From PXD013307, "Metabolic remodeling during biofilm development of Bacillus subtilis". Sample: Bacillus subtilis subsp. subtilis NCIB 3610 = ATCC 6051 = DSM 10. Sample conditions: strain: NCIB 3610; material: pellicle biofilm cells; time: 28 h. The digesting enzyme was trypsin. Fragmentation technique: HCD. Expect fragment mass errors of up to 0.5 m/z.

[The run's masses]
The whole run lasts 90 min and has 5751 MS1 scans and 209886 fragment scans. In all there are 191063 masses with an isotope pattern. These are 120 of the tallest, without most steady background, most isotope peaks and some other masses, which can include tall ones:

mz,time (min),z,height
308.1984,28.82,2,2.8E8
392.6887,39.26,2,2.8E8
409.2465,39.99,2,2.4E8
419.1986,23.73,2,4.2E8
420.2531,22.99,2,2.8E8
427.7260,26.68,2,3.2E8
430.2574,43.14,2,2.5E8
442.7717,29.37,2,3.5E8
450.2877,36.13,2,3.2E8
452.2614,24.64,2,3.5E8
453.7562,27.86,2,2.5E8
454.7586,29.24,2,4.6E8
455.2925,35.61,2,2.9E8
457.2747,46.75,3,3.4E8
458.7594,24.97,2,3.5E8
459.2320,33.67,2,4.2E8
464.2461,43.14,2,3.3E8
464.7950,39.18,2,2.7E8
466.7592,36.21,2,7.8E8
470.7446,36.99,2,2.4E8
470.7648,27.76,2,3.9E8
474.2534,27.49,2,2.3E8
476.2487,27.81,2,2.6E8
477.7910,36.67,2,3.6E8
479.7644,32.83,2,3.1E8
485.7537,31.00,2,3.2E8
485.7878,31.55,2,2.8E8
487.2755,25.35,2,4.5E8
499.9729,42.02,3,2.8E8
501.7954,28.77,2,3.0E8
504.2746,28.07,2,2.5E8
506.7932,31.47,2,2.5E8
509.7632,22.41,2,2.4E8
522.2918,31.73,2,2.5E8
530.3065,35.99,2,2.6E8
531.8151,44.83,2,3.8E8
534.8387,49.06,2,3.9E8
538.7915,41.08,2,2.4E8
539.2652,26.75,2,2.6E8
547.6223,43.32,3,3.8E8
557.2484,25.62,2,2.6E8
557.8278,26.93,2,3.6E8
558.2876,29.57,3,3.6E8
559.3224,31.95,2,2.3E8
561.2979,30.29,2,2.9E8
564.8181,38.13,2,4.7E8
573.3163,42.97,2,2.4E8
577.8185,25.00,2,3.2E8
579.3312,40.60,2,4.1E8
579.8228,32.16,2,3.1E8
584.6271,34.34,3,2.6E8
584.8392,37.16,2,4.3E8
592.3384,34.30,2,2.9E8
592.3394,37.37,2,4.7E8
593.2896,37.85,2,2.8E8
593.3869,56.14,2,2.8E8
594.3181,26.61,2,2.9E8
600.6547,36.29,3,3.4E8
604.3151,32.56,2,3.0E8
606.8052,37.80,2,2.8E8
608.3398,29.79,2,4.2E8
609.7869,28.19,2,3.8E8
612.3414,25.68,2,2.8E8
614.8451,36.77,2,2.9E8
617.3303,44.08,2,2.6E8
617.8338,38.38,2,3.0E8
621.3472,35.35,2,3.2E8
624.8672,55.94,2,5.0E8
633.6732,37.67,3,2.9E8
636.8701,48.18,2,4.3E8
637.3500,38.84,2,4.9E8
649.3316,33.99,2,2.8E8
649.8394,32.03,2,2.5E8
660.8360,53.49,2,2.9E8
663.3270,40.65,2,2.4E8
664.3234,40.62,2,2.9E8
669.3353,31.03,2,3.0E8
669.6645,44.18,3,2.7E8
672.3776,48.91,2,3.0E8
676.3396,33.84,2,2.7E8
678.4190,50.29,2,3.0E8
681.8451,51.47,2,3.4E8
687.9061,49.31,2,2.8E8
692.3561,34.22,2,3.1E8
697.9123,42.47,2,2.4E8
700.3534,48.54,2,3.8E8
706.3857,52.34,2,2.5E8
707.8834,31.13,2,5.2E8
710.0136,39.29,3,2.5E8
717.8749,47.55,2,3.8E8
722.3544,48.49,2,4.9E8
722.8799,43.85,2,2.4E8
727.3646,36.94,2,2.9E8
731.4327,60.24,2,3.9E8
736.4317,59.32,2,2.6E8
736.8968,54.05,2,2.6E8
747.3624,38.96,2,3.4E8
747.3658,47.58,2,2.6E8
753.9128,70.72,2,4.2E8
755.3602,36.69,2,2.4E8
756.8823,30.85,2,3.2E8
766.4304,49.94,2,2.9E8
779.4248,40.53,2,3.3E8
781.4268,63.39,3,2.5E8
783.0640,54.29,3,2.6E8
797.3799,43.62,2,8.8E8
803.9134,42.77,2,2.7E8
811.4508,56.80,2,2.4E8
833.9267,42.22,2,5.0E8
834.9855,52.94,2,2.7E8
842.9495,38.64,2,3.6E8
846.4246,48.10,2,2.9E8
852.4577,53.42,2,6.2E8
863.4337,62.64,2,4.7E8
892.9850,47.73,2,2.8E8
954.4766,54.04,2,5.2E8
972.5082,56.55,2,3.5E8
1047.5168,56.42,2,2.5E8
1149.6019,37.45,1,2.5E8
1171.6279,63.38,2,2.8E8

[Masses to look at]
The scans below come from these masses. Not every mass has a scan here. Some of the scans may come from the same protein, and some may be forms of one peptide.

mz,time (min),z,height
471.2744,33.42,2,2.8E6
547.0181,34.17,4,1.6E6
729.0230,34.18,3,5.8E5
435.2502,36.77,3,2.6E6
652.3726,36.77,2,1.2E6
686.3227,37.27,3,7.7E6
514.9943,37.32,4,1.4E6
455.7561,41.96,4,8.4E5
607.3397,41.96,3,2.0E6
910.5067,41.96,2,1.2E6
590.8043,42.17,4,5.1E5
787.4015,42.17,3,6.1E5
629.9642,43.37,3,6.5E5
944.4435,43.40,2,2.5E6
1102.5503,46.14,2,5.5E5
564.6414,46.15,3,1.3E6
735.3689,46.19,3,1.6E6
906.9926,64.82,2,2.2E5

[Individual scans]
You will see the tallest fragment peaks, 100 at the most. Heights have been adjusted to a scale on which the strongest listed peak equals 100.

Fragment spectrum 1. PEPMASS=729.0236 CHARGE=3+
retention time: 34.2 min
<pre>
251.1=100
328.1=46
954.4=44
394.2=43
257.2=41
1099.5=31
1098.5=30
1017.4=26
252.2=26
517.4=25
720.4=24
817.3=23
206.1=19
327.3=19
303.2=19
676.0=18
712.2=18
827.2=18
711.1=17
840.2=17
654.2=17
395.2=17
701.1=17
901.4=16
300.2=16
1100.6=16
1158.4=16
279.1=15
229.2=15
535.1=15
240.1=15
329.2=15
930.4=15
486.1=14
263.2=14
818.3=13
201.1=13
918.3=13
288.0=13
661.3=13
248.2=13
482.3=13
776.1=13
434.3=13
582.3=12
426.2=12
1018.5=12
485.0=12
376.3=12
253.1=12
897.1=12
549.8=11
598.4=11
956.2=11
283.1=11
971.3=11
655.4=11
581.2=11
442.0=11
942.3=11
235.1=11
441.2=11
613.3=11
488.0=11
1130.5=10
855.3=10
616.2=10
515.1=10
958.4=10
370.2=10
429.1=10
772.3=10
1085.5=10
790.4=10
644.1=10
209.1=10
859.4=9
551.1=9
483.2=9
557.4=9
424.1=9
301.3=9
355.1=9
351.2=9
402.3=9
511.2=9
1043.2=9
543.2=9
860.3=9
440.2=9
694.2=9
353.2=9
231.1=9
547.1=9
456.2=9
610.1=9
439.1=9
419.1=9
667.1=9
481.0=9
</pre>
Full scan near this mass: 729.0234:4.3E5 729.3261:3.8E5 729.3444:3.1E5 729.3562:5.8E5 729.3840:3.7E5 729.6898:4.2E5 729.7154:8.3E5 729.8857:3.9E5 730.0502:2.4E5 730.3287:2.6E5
Matched peaks:
a2: 251.1
b2: 279.1
y2: 303.2
y5^2+: 328.1
b3: 394.2
y4 or y13^3+: 517.4
y9^2+: 549.8
y5: 654.2
y12^2+: 711.1
y6: 817.3
y6 13C: 818.3
y14^2+: 840.2
y7: 930.4
y16^2+: 954.4
y9: 1098.5
Sequence: MFDIEEAHNPAIYHVDRK
Probability: 0.99

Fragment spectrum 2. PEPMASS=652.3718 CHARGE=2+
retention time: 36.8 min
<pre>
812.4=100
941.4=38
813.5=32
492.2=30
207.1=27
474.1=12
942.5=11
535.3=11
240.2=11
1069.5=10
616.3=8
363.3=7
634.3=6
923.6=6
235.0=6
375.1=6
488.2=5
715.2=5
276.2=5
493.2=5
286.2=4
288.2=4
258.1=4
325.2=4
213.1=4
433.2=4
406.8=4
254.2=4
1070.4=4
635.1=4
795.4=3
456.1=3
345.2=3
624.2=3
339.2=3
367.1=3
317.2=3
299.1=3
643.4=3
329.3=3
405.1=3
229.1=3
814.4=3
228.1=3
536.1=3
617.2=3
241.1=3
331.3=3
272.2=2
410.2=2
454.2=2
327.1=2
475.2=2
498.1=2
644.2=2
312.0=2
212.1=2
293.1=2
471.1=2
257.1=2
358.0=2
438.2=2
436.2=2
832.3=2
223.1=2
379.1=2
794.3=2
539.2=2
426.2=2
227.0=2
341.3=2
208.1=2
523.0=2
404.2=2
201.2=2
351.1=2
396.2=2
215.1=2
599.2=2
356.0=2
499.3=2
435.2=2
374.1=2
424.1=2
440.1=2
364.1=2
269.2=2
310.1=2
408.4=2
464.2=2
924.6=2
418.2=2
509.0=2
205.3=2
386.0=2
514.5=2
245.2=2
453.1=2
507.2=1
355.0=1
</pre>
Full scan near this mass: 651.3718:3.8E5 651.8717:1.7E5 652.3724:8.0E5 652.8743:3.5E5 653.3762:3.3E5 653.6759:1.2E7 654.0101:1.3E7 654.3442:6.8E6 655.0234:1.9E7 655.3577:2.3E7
Matched peaks:
a2: 207.1
b2: 235.0
y2: 288.2
b3: 363.3
b3 13C: 364.1
y3: 375.1
b4-H2O: 474.1
y4: 488.2
b4: 492.2
b4 13C: 493.2
y9^2+: 535.3
y5: 616.3
y5 13C: 617.2
y7-NH3: 795.4
y7: 812.4
y7 13C: 813.5
y8: 941.4
y8 13C: 942.5
y9: 1069.5
y9 13C: 1070.4
Sequence: SFKEPVQLSLR
Probability: 0.99

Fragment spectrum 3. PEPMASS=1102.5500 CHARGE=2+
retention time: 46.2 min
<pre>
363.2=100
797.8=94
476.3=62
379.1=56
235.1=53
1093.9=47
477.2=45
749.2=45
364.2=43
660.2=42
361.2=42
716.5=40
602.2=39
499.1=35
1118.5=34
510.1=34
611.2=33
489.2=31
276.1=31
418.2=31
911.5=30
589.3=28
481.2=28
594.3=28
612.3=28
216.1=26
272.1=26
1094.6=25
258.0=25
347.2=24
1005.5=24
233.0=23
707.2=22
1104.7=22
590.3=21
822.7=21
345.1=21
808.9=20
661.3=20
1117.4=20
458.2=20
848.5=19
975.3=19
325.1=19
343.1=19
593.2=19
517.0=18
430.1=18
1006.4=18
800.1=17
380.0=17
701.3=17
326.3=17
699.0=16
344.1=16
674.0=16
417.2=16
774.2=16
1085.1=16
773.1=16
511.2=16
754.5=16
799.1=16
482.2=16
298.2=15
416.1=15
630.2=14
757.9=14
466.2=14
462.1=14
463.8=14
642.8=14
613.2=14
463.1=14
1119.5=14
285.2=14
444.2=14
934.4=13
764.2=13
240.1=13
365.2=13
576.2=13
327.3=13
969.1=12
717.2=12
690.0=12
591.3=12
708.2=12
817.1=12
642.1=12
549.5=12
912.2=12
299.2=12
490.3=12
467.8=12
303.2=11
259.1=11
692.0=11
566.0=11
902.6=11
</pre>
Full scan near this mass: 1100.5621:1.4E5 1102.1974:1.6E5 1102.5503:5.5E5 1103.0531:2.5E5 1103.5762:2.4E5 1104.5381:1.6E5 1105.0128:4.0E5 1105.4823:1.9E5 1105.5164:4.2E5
Matched peaks:
b2-H2O: 233.0
y2-H2O: 258.0
y2: 276.1
y3-H2O: 345.1
b3-H2O: 361.2
y3: 363.2
b3: 379.1
b3 13C: 380.0
y4-H2O: 458.2
y4: 476.3
b4: 510.1
y5: 589.3
b5-H2O: 593.2
b5: 611.2
y6: 660.2
y6 13C: 661.3
y13^2+: 749.2
y8: 902.6
Sequence: YSQMTPHELNTEIALLSEK
Probability: 0.99

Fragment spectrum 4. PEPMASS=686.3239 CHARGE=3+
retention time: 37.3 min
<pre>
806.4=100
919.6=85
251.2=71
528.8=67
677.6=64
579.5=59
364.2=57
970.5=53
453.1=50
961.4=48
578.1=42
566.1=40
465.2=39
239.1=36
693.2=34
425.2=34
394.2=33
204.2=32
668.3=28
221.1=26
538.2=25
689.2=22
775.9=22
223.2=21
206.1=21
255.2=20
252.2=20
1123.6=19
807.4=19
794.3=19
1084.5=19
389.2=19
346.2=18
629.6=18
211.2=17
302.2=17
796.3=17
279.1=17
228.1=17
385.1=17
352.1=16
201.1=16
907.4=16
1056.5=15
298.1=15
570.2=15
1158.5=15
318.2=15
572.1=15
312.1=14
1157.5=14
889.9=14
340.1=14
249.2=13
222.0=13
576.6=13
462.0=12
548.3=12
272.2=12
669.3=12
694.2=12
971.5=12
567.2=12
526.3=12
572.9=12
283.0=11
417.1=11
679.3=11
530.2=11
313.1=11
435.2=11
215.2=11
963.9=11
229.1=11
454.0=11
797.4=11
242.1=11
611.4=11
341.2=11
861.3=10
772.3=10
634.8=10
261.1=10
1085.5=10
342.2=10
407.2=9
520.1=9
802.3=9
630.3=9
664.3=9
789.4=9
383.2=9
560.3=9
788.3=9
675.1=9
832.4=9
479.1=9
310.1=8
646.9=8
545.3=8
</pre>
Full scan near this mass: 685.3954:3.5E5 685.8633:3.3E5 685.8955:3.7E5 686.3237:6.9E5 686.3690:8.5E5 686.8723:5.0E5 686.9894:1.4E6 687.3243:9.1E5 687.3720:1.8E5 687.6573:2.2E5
Compared with scan 1, the neutral mass is about 128.10 Da lighter. Shared peaks include scan 1's b2 and b3. Moved by the same mass, divided by the ion's charge: scan 1's y5 to 526.3 (y4 here), y6 to 689.2 (y5 here), y7 to 802.3 (y6 here), y9 to 970.5 (y8 here), y12^2+ to 646.9 (y11^2+ here).
Matched peaks:
a2: 251.2
b2: 279.1
y3: 389.2
b3: 394.2
y4: 526.3
y10^2+: 611.4
y11^2+: 646.9
y5: 689.2
y13^2+: 775.9
y6: 802.3
y14^2+: 832.4
y15^2+: 889.9
y8: 970.5
y8 13C: 971.5
y9: 1084.5
y9 13C: 1085.5
Sequence: MFDIEEAHNPAIYHVDR
Probability: 0.90

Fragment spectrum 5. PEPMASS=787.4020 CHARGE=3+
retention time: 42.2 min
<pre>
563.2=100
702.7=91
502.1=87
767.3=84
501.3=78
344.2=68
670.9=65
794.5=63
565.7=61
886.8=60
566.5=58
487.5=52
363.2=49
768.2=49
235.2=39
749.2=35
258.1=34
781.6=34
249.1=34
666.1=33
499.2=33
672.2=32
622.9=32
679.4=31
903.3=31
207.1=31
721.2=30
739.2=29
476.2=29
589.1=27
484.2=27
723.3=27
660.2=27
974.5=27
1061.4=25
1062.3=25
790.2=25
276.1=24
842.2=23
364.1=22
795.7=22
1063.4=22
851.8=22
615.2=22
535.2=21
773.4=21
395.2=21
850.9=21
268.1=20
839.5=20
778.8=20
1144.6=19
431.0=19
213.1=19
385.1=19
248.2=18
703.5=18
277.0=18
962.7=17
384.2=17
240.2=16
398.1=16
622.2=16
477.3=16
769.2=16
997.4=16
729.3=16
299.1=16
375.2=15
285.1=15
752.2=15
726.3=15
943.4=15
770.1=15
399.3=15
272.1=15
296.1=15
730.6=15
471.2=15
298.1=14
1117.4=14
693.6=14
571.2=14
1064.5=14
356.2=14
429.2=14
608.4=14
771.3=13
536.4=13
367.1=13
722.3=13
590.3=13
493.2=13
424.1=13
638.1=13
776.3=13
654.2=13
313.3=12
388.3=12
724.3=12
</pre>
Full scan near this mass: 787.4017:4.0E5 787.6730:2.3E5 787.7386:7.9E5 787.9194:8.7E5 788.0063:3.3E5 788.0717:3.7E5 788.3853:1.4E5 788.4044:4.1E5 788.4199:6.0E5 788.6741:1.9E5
Compared with scan 3, the neutral mass is about 156.10 Da heavier. Shared peaks include that scan's y2, y3, y4, y5, y6 and y13^2+. Shifted by that mass: scan 3's b3 to 535.2 (b4 here), b4 to 666.1 (b5 here), b5 to 767.3 (b6 here).
Matched peaks:
b4^2+: 268.1
y2: 276.1
y3: 363.2
b6^2+: 384.2
y4: 476.2
b8^2+: 501.3
b4: 535.2
b9^2+ or y15^3+: 565.7
y5: 589.1
y5 13C: 590.3
b10^2+: 622.2
y6: 660.2
b5: 666.1
b11^2+: 679.4
y13^2+: 749.2
b6: 767.3
b6 13C: 768.2
y7: 773.4
precursor-H2O^3+: 781.6
b13^2+: 794.5
b14^2+: 850.9
b15^2+: 886.8
y10: 1117.4
Sequence: RYSQMTPHELNTEIALLSEK
Probability: 0.99

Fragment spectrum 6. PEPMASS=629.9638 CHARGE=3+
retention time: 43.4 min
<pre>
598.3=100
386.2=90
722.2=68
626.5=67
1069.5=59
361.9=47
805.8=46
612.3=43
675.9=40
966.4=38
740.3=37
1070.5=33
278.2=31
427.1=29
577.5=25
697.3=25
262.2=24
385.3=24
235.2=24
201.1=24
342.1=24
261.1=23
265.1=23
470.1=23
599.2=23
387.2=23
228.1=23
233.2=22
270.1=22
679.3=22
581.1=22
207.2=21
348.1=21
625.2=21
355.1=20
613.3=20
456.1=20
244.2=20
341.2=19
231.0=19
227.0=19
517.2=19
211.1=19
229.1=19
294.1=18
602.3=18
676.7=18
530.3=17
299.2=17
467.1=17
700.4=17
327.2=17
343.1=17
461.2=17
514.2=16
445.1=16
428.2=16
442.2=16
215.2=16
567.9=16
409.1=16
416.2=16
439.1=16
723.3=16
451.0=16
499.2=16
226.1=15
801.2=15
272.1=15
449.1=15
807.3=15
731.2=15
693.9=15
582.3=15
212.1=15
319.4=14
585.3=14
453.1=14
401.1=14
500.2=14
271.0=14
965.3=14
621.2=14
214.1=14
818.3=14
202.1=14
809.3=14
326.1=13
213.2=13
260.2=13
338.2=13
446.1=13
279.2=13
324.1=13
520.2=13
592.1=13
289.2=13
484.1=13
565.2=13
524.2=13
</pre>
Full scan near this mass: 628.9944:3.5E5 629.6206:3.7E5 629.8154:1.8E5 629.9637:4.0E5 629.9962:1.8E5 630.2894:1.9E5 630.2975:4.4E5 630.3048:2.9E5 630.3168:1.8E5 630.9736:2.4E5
Matched peaks:
a2: 207.2
b2: 235.2
y2: 338.2
b3: 348.1
y6^2+: 361.9
y3: 439.1
b4: 461.2
y5: 625.2
y6: 722.2
y6 13C: 723.3
y7: 809.3
Sequence: AYLLNPEDYSPGETYR
Probability: 0.90

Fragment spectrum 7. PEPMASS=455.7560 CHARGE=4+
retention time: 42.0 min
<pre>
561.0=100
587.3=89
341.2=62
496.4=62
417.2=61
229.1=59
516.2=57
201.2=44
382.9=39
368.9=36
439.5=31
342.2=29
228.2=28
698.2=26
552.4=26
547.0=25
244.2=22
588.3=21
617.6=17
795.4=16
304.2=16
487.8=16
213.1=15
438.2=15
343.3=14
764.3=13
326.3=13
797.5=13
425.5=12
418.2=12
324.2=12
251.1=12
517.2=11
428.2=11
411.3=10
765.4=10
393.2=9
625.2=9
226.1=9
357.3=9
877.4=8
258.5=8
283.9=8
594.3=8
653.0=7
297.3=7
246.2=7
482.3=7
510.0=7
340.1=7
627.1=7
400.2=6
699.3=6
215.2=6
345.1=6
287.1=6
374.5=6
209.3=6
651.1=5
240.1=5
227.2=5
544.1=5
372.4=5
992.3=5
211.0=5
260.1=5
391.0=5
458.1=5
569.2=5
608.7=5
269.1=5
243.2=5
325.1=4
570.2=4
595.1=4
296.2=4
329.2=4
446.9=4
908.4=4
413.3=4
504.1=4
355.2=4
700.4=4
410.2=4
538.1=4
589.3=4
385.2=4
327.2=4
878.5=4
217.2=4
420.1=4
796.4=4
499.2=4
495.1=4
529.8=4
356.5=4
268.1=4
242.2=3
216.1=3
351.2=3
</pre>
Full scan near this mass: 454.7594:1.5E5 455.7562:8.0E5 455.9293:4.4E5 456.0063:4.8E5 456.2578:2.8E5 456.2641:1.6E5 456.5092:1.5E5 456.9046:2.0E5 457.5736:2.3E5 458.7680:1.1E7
Matched peaks:
b4^2+: 229.1
y2: 304.2
b6^2+: 326.3
b3: 329.2
b7^2+: 382.9
y3: 417.2
y3 13C: 418.2
b8^2+: 439.5
b9^2+: 496.4
y4: 516.2
y4 13C: 517.2
b10^2+: 561.0
y5: 587.3
y5 13C: 588.3
b5: 594.3
b11^2+: 617.6
b6: 651.1
b7: 764.3
b8: 877.4
b8 13C: 878.5
Sequence: KAEQHGIINELAVLER
Probability: 0.99

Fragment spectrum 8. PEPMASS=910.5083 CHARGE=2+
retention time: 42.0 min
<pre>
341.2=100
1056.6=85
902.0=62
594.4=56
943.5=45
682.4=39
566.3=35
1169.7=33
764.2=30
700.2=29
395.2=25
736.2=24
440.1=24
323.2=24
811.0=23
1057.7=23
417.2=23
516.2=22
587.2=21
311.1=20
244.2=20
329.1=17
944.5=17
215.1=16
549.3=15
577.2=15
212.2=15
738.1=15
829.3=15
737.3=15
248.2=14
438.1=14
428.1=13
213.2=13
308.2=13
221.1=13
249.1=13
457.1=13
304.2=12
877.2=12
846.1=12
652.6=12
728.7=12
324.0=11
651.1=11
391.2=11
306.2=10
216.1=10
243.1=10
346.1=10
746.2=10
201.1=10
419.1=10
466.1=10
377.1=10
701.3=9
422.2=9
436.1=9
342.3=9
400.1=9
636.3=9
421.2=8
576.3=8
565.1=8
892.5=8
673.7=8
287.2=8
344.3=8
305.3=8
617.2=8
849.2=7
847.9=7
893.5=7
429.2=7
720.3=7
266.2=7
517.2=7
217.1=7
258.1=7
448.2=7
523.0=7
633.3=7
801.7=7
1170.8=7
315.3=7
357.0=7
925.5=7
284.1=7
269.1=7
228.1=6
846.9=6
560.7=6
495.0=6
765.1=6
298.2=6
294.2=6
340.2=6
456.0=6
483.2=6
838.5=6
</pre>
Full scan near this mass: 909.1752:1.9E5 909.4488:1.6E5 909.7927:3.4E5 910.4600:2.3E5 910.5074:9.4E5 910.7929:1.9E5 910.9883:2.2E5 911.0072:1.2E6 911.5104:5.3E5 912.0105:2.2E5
Same neutral mass as scan 7, in a different charge state and at about the same time. Recurring here: scan 7's b3, b5, b6, b7, y2, y3, y4 and y5.
Matched peaks:
y2: 304.2
b3-H2O: 311.1
b3: 329.1
y3-NH3: 400.1
y3: 417.2
b4-NH3: 440.1
b4: 457.1
y4: 516.2
y4 13C: 517.2
a5: 566.3
b5-H2O: 576.3
b5-NH3: 577.2
y5: 587.2
b5: 594.4
b6-H2O: 633.3
b6: 651.1
y12^2+: 682.4
y6: 700.2
y6 13C: 701.3
b7-H2O or y13^2+: 746.2
b7: 764.2
b7 13C: 765.1
y14^2+: 811.0
y7: 829.3
y8-H2O: 925.5
y8: 943.5
y8 13C: 944.5
y9: 1056.6
y9 13C: 1057.7
y10: 1169.7
y10 13C: 1170.8
Sequence: KAEQHGIINELAVLER
Probability: 0.99

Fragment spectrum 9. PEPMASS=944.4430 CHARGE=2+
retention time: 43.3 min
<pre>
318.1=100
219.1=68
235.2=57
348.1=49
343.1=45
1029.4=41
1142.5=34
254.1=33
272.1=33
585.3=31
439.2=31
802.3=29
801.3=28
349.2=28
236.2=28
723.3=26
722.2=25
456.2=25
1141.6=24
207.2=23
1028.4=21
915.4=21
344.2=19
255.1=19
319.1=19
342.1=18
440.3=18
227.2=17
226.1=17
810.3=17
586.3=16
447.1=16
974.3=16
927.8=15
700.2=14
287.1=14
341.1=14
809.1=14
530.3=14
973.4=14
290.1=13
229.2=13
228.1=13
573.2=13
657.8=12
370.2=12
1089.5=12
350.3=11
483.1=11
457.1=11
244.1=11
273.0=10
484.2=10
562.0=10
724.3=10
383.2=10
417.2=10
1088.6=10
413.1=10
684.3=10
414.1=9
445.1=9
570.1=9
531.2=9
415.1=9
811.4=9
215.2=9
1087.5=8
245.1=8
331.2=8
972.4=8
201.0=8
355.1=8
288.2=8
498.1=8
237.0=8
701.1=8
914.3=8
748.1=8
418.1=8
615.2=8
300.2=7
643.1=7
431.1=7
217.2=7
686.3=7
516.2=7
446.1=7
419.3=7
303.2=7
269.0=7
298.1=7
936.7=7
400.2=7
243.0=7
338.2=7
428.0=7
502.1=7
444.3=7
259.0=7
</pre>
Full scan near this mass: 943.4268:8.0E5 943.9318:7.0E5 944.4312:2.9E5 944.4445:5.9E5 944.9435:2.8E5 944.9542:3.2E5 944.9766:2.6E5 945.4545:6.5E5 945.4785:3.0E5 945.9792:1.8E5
Same neutral mass as scan 6, at another charge and at about the same time. Recurring here: that scan's b2, b3, y2, y3 and y6.
Matched peaks:
a2: 207.2
b2-H2O: 217.2
b2: 235.2
y2: 338.2
b3: 348.1
y3: 439.2
y6: 722.2
b7: 801.3
y8: 972.4
y9: 1087.5
Sequence: AYLLNPEDYSPGETYR
Probability: 0.90

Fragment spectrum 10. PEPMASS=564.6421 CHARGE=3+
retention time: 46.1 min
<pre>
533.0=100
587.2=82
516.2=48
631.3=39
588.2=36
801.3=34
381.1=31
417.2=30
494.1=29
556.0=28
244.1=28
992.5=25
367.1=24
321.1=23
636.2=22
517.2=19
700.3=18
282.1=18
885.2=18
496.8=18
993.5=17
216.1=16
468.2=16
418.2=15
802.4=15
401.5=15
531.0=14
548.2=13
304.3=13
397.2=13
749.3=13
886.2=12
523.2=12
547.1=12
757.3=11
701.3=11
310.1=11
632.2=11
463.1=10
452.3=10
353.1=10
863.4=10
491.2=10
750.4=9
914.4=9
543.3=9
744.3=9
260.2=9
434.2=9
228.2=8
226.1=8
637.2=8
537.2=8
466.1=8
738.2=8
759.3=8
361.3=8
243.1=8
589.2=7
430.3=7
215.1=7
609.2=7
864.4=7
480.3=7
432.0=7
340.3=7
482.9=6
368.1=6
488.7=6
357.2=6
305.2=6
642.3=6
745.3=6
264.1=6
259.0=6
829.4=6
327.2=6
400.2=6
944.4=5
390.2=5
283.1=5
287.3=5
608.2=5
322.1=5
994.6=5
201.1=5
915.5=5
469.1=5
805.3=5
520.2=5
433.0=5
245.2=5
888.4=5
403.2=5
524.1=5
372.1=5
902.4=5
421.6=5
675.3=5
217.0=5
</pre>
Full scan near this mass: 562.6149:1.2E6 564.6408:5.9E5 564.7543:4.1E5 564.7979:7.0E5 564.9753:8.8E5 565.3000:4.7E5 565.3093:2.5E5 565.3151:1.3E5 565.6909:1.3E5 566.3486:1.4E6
Against scan 7, the neutral mass is about 128.09 Da lighter. The peaks in common include that scan's y3, y4 and y5. Shifted by that mass: scan 7's b3 to 201.1 (b2 here), b5 to 466.1 (b4 here), b6 to 523.2 (b5 here), b7 to 636.2 (b6 here), b8 to 749.3 (b7 here).
Matched peaks:
b2: 201.1
y3: 417.2
b4: 466.1
b9^2+: 496.8
y4: 516.2
y4 13C: 517.2
b5: 523.2
b5 13C: 524.1
y5: 587.2
y5 13C: 588.2
b6: 636.2
b6 13C: 637.2
y6: 700.3
y6 13C: 701.3
b7: 749.3
b14^2+: 759.3
y7: 829.4
b8: 863.4
b8 13C: 864.4
b9: 992.5
b9 13C: 993.5
Sequence: AEQHGIINELAVLER
Probability: 0.99

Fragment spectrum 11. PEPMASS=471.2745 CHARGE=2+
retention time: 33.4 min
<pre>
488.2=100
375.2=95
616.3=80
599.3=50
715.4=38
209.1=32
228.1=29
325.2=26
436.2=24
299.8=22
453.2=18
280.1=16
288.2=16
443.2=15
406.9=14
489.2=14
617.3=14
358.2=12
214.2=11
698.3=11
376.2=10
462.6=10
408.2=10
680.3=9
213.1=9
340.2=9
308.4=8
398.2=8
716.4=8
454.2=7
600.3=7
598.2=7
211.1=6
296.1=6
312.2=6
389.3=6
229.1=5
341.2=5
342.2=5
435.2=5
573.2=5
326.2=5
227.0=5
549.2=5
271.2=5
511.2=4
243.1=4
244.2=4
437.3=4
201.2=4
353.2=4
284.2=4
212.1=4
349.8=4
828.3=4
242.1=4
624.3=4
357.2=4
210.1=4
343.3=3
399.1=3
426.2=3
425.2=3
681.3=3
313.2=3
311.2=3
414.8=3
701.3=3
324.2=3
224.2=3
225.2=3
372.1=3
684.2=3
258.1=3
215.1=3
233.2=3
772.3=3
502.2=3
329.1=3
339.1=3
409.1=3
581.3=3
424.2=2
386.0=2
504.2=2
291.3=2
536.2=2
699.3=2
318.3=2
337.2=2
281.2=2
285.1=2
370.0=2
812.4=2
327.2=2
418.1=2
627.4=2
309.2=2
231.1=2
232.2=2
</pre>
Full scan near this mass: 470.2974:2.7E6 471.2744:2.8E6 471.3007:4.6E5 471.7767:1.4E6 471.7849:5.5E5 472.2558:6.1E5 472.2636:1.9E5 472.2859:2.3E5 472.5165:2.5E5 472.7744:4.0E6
Against scan 2, this peptide measures about 362.19 Da lighter. Recurring here: that scan's y2, y3, y4, y5 and y7.
Matched peaks:
b2-H2O: 209.1
b2: 227.0
y2: 288.2
y5-H2O^2+: 299.8
y3-H2O: 357.2
y6^2+ or y3-NH3: 358.2
y3: 375.2
y3 13C: 376.2
y7^2+: 406.9
b4-H2O: 436.2
b4-H2O 13C: 437.3
y4: 488.2
y4 13C: 489.2
b5-H2O: 549.2
y5-NH3: 599.3
y5-NH3 13C: 600.3
y5: 616.3
y5 13C: 617.3
y6-NH3: 698.3
y6-NH3 13C: 699.3
y6: 715.4
y6 13C: 716.4
y7: 812.4
Sequence: EPVQLSLR
Probability: 0.99

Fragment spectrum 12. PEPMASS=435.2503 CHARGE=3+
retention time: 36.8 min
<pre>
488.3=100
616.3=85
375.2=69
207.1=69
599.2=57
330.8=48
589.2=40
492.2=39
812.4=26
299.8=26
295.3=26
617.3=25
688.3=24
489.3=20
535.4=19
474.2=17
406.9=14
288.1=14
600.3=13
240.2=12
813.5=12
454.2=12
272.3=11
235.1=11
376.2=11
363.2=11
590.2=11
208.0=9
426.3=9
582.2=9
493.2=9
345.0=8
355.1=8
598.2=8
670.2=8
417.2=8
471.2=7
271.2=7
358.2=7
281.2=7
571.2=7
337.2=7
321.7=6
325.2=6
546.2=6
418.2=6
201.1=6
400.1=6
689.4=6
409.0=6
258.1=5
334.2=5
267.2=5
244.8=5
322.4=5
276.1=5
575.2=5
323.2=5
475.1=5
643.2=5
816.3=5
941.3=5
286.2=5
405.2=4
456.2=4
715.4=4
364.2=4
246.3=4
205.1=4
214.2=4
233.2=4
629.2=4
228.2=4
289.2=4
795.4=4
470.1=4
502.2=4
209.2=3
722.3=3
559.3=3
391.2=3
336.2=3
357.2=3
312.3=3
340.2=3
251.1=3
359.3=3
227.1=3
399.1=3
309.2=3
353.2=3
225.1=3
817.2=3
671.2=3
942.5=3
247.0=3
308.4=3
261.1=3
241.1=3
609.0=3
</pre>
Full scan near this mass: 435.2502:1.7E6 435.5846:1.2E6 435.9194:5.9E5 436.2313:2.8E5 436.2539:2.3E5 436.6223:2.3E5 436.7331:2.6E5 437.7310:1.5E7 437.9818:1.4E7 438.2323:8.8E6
Same neutral mass as scan 2, in a different charge state and at about the same time. Shared peaks include that scan's b3, b4, y2, y3, y4, y5, y7 and y9^2+.
Matched peaks:
a2: 207.1
b2: 235.1
y2: 288.1
b5^2+: 295.3
y5-H2O^2+: 299.8
b6^2+ or b3-H2O: 345.0
b3: 363.2
y3: 375.2
y3 13C: 376.2
y7^2+: 406.9
b4-H2O: 474.2
y4: 488.3
y4 13C: 489.3
b4: 492.2
b4 13C: 493.2
y9^2+: 535.4
b5: 589.2
b5 13C: 590.2
y5: 616.3
y5 13C: 617.3
b6: 688.3
b6 13C: 689.4
y6: 715.4
y7: 812.4
y7 13C: 813.5
b7: 816.3
b7 13C: 817.2
Sequence: SFKEPVQLSLR
Probability: 0.99

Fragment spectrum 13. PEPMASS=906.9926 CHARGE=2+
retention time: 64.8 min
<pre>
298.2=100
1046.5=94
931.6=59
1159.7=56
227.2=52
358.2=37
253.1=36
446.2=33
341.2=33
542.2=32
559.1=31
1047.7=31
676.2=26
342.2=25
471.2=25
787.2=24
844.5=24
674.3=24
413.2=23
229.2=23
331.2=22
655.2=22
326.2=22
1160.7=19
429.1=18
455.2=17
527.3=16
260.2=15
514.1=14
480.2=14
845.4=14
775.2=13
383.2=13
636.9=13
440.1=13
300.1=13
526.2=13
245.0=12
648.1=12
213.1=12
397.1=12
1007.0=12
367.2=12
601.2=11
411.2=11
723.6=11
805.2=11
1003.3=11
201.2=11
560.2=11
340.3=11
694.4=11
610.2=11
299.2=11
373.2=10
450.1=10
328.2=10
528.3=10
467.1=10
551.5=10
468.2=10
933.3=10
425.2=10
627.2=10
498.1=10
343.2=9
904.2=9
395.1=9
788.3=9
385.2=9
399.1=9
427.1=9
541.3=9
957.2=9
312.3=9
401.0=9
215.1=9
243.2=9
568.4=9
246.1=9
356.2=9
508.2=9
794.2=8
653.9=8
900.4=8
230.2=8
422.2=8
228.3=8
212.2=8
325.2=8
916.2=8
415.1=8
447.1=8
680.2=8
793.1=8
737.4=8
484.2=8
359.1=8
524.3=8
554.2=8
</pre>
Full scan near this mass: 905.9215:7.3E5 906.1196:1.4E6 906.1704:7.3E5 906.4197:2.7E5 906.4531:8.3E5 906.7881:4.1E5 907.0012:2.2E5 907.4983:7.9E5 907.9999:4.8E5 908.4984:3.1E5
Matched peaks: no ion series assigned
Sequence: no peptide assigned

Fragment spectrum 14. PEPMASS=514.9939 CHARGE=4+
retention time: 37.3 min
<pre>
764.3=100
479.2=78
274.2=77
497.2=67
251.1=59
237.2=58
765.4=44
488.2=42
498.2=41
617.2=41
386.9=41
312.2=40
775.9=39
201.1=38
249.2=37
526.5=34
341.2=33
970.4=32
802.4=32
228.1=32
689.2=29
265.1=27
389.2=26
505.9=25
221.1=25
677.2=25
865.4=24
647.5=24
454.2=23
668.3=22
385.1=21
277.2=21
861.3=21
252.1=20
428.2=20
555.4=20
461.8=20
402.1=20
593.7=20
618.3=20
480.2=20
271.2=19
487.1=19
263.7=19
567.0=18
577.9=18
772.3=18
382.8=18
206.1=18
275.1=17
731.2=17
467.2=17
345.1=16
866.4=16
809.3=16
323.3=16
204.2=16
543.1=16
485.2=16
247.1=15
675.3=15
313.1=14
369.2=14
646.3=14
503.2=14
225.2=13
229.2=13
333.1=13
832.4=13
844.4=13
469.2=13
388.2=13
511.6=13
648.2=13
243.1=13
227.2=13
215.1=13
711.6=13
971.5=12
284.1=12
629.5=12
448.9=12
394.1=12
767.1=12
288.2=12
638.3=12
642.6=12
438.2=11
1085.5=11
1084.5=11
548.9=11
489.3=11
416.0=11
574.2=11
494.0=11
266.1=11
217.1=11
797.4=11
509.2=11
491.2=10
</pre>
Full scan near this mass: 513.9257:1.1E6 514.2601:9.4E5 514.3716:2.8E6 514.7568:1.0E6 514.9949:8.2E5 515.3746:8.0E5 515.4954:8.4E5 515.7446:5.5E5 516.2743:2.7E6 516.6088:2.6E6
The same neutral mass as scan 4, in a different charge state and at about the same time. Recurring here: that scan's y3, y4, y5, y6, y8, y9, y13^2+ and y14^2+.
Matched peaks:
a2: 251.1
y3: 389.2
b3: 394.1
b8^2+: 487.1
y4: 526.5
y5: 689.2
y12^2+: 711.6
y13^2+: 775.9
y6: 802.4
y14^2+: 832.4
y8: 970.4
y8 13C: 971.5
y9: 1084.5
Sequence: MFDIEEAHNPAIYHVDR
Probability: 0.99

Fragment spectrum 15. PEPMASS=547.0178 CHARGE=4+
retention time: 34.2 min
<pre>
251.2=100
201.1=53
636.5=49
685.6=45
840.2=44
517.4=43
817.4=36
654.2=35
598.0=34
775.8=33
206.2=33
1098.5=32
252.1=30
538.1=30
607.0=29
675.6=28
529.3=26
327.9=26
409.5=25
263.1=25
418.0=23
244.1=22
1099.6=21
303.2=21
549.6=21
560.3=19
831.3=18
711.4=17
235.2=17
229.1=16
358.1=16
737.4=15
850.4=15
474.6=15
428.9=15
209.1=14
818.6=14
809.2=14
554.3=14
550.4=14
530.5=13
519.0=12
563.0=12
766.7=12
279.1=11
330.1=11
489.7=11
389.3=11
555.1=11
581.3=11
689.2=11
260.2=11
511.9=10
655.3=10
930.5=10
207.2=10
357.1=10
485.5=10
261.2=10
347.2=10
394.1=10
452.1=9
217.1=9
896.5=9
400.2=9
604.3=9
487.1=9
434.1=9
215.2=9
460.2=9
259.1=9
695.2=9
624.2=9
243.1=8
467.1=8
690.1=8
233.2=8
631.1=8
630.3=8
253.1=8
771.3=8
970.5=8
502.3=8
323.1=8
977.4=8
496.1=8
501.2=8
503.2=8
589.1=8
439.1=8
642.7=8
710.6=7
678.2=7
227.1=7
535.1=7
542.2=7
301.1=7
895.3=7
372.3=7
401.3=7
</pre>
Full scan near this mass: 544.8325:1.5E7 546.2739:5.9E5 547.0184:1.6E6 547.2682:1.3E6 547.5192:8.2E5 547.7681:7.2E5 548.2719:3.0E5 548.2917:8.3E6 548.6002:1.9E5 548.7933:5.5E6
The same neutral mass as scan 1, at another charge and at about the same time. The peaks in common include that scan's b3, y2, y5, y6, y7, y9, y12^2+ and y14^2+.
Matched peaks:
a2: 251.2
b2: 279.1
y2: 303.2
b3: 394.1
y3: 418.0
y8^2+: 501.2
y4 or y13^3+: 517.4
b9-H2O^2+: 535.1
y15^3+ or y10-H2O^2+: 598.0
y10^2+: 607.0
y16^3+: 636.5
y5: 654.2
y5 13C: 655.3
y11^2+ or b12-H2O^2+: 675.6
y17^3+: 685.6
y12^2+: 710.6
y13^2+: 775.8
y6: 817.4
y14^2+: 840.2
y15^2+: 896.5
y7: 930.5
y9: 1098.5
y9 13C: 1099.6
Sequence: MFDIEEAHNPAIYHVDRK
Probability: 0.99

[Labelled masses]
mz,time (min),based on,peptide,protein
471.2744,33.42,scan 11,EPVQLSLR,yfkN
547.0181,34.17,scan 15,MFDIEEAHNPAIYHVDRK,yfkN
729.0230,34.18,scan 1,MFDIEEAHNPAIYHVDRK,yfkN
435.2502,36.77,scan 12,SFKEPVQLSLR,yfkN
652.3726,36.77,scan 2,SFKEPVQLSLR,yfkN
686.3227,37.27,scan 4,MFDIEEAHNPAIYHVDR,yfkN
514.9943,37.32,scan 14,MFDIEEAHNPAIYHVDR,yfkN
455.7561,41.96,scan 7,KAEQHGIINELAVLER,yfhH
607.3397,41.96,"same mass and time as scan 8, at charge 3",KAEQHGIINELAVLER,yfhH
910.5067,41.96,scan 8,KAEQHGIINELAVLER,yfhH
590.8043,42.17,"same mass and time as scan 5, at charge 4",RYSQMTPHELNTEIALLSEK,yfhH
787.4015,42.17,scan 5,RYSQMTPHELNTEIALLSEK,yfhH
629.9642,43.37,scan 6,AYLLNPEDYSPGETYR,yfhH
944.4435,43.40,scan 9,AYLLNPEDYSPGETYR,yfhH
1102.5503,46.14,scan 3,YSQMTPHELNTEIALLSEK,yfhH
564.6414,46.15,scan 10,AEQHGIINELAVLER,yfhH
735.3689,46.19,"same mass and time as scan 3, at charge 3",YSQMTPHELNTEIALLSEK,yfhH
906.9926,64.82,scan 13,not assigned,-

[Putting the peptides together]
- Scans 1, 2, 4, 11, 12, 14 and 15: 4 peptides of Trifunctional nucleotide phosphoesterase protein YfkN (yfkN, O34313). These scans cover residues 1293-1321 of its 1462 residues.
- Scans 3, 5, 6, 7, 8, 9 and 10: 5 peptides of Uncharacterized protein YfhH (yfhH, O31576). These scans cover residues 4-23, 26-41 and 48-63 of its 104 residues.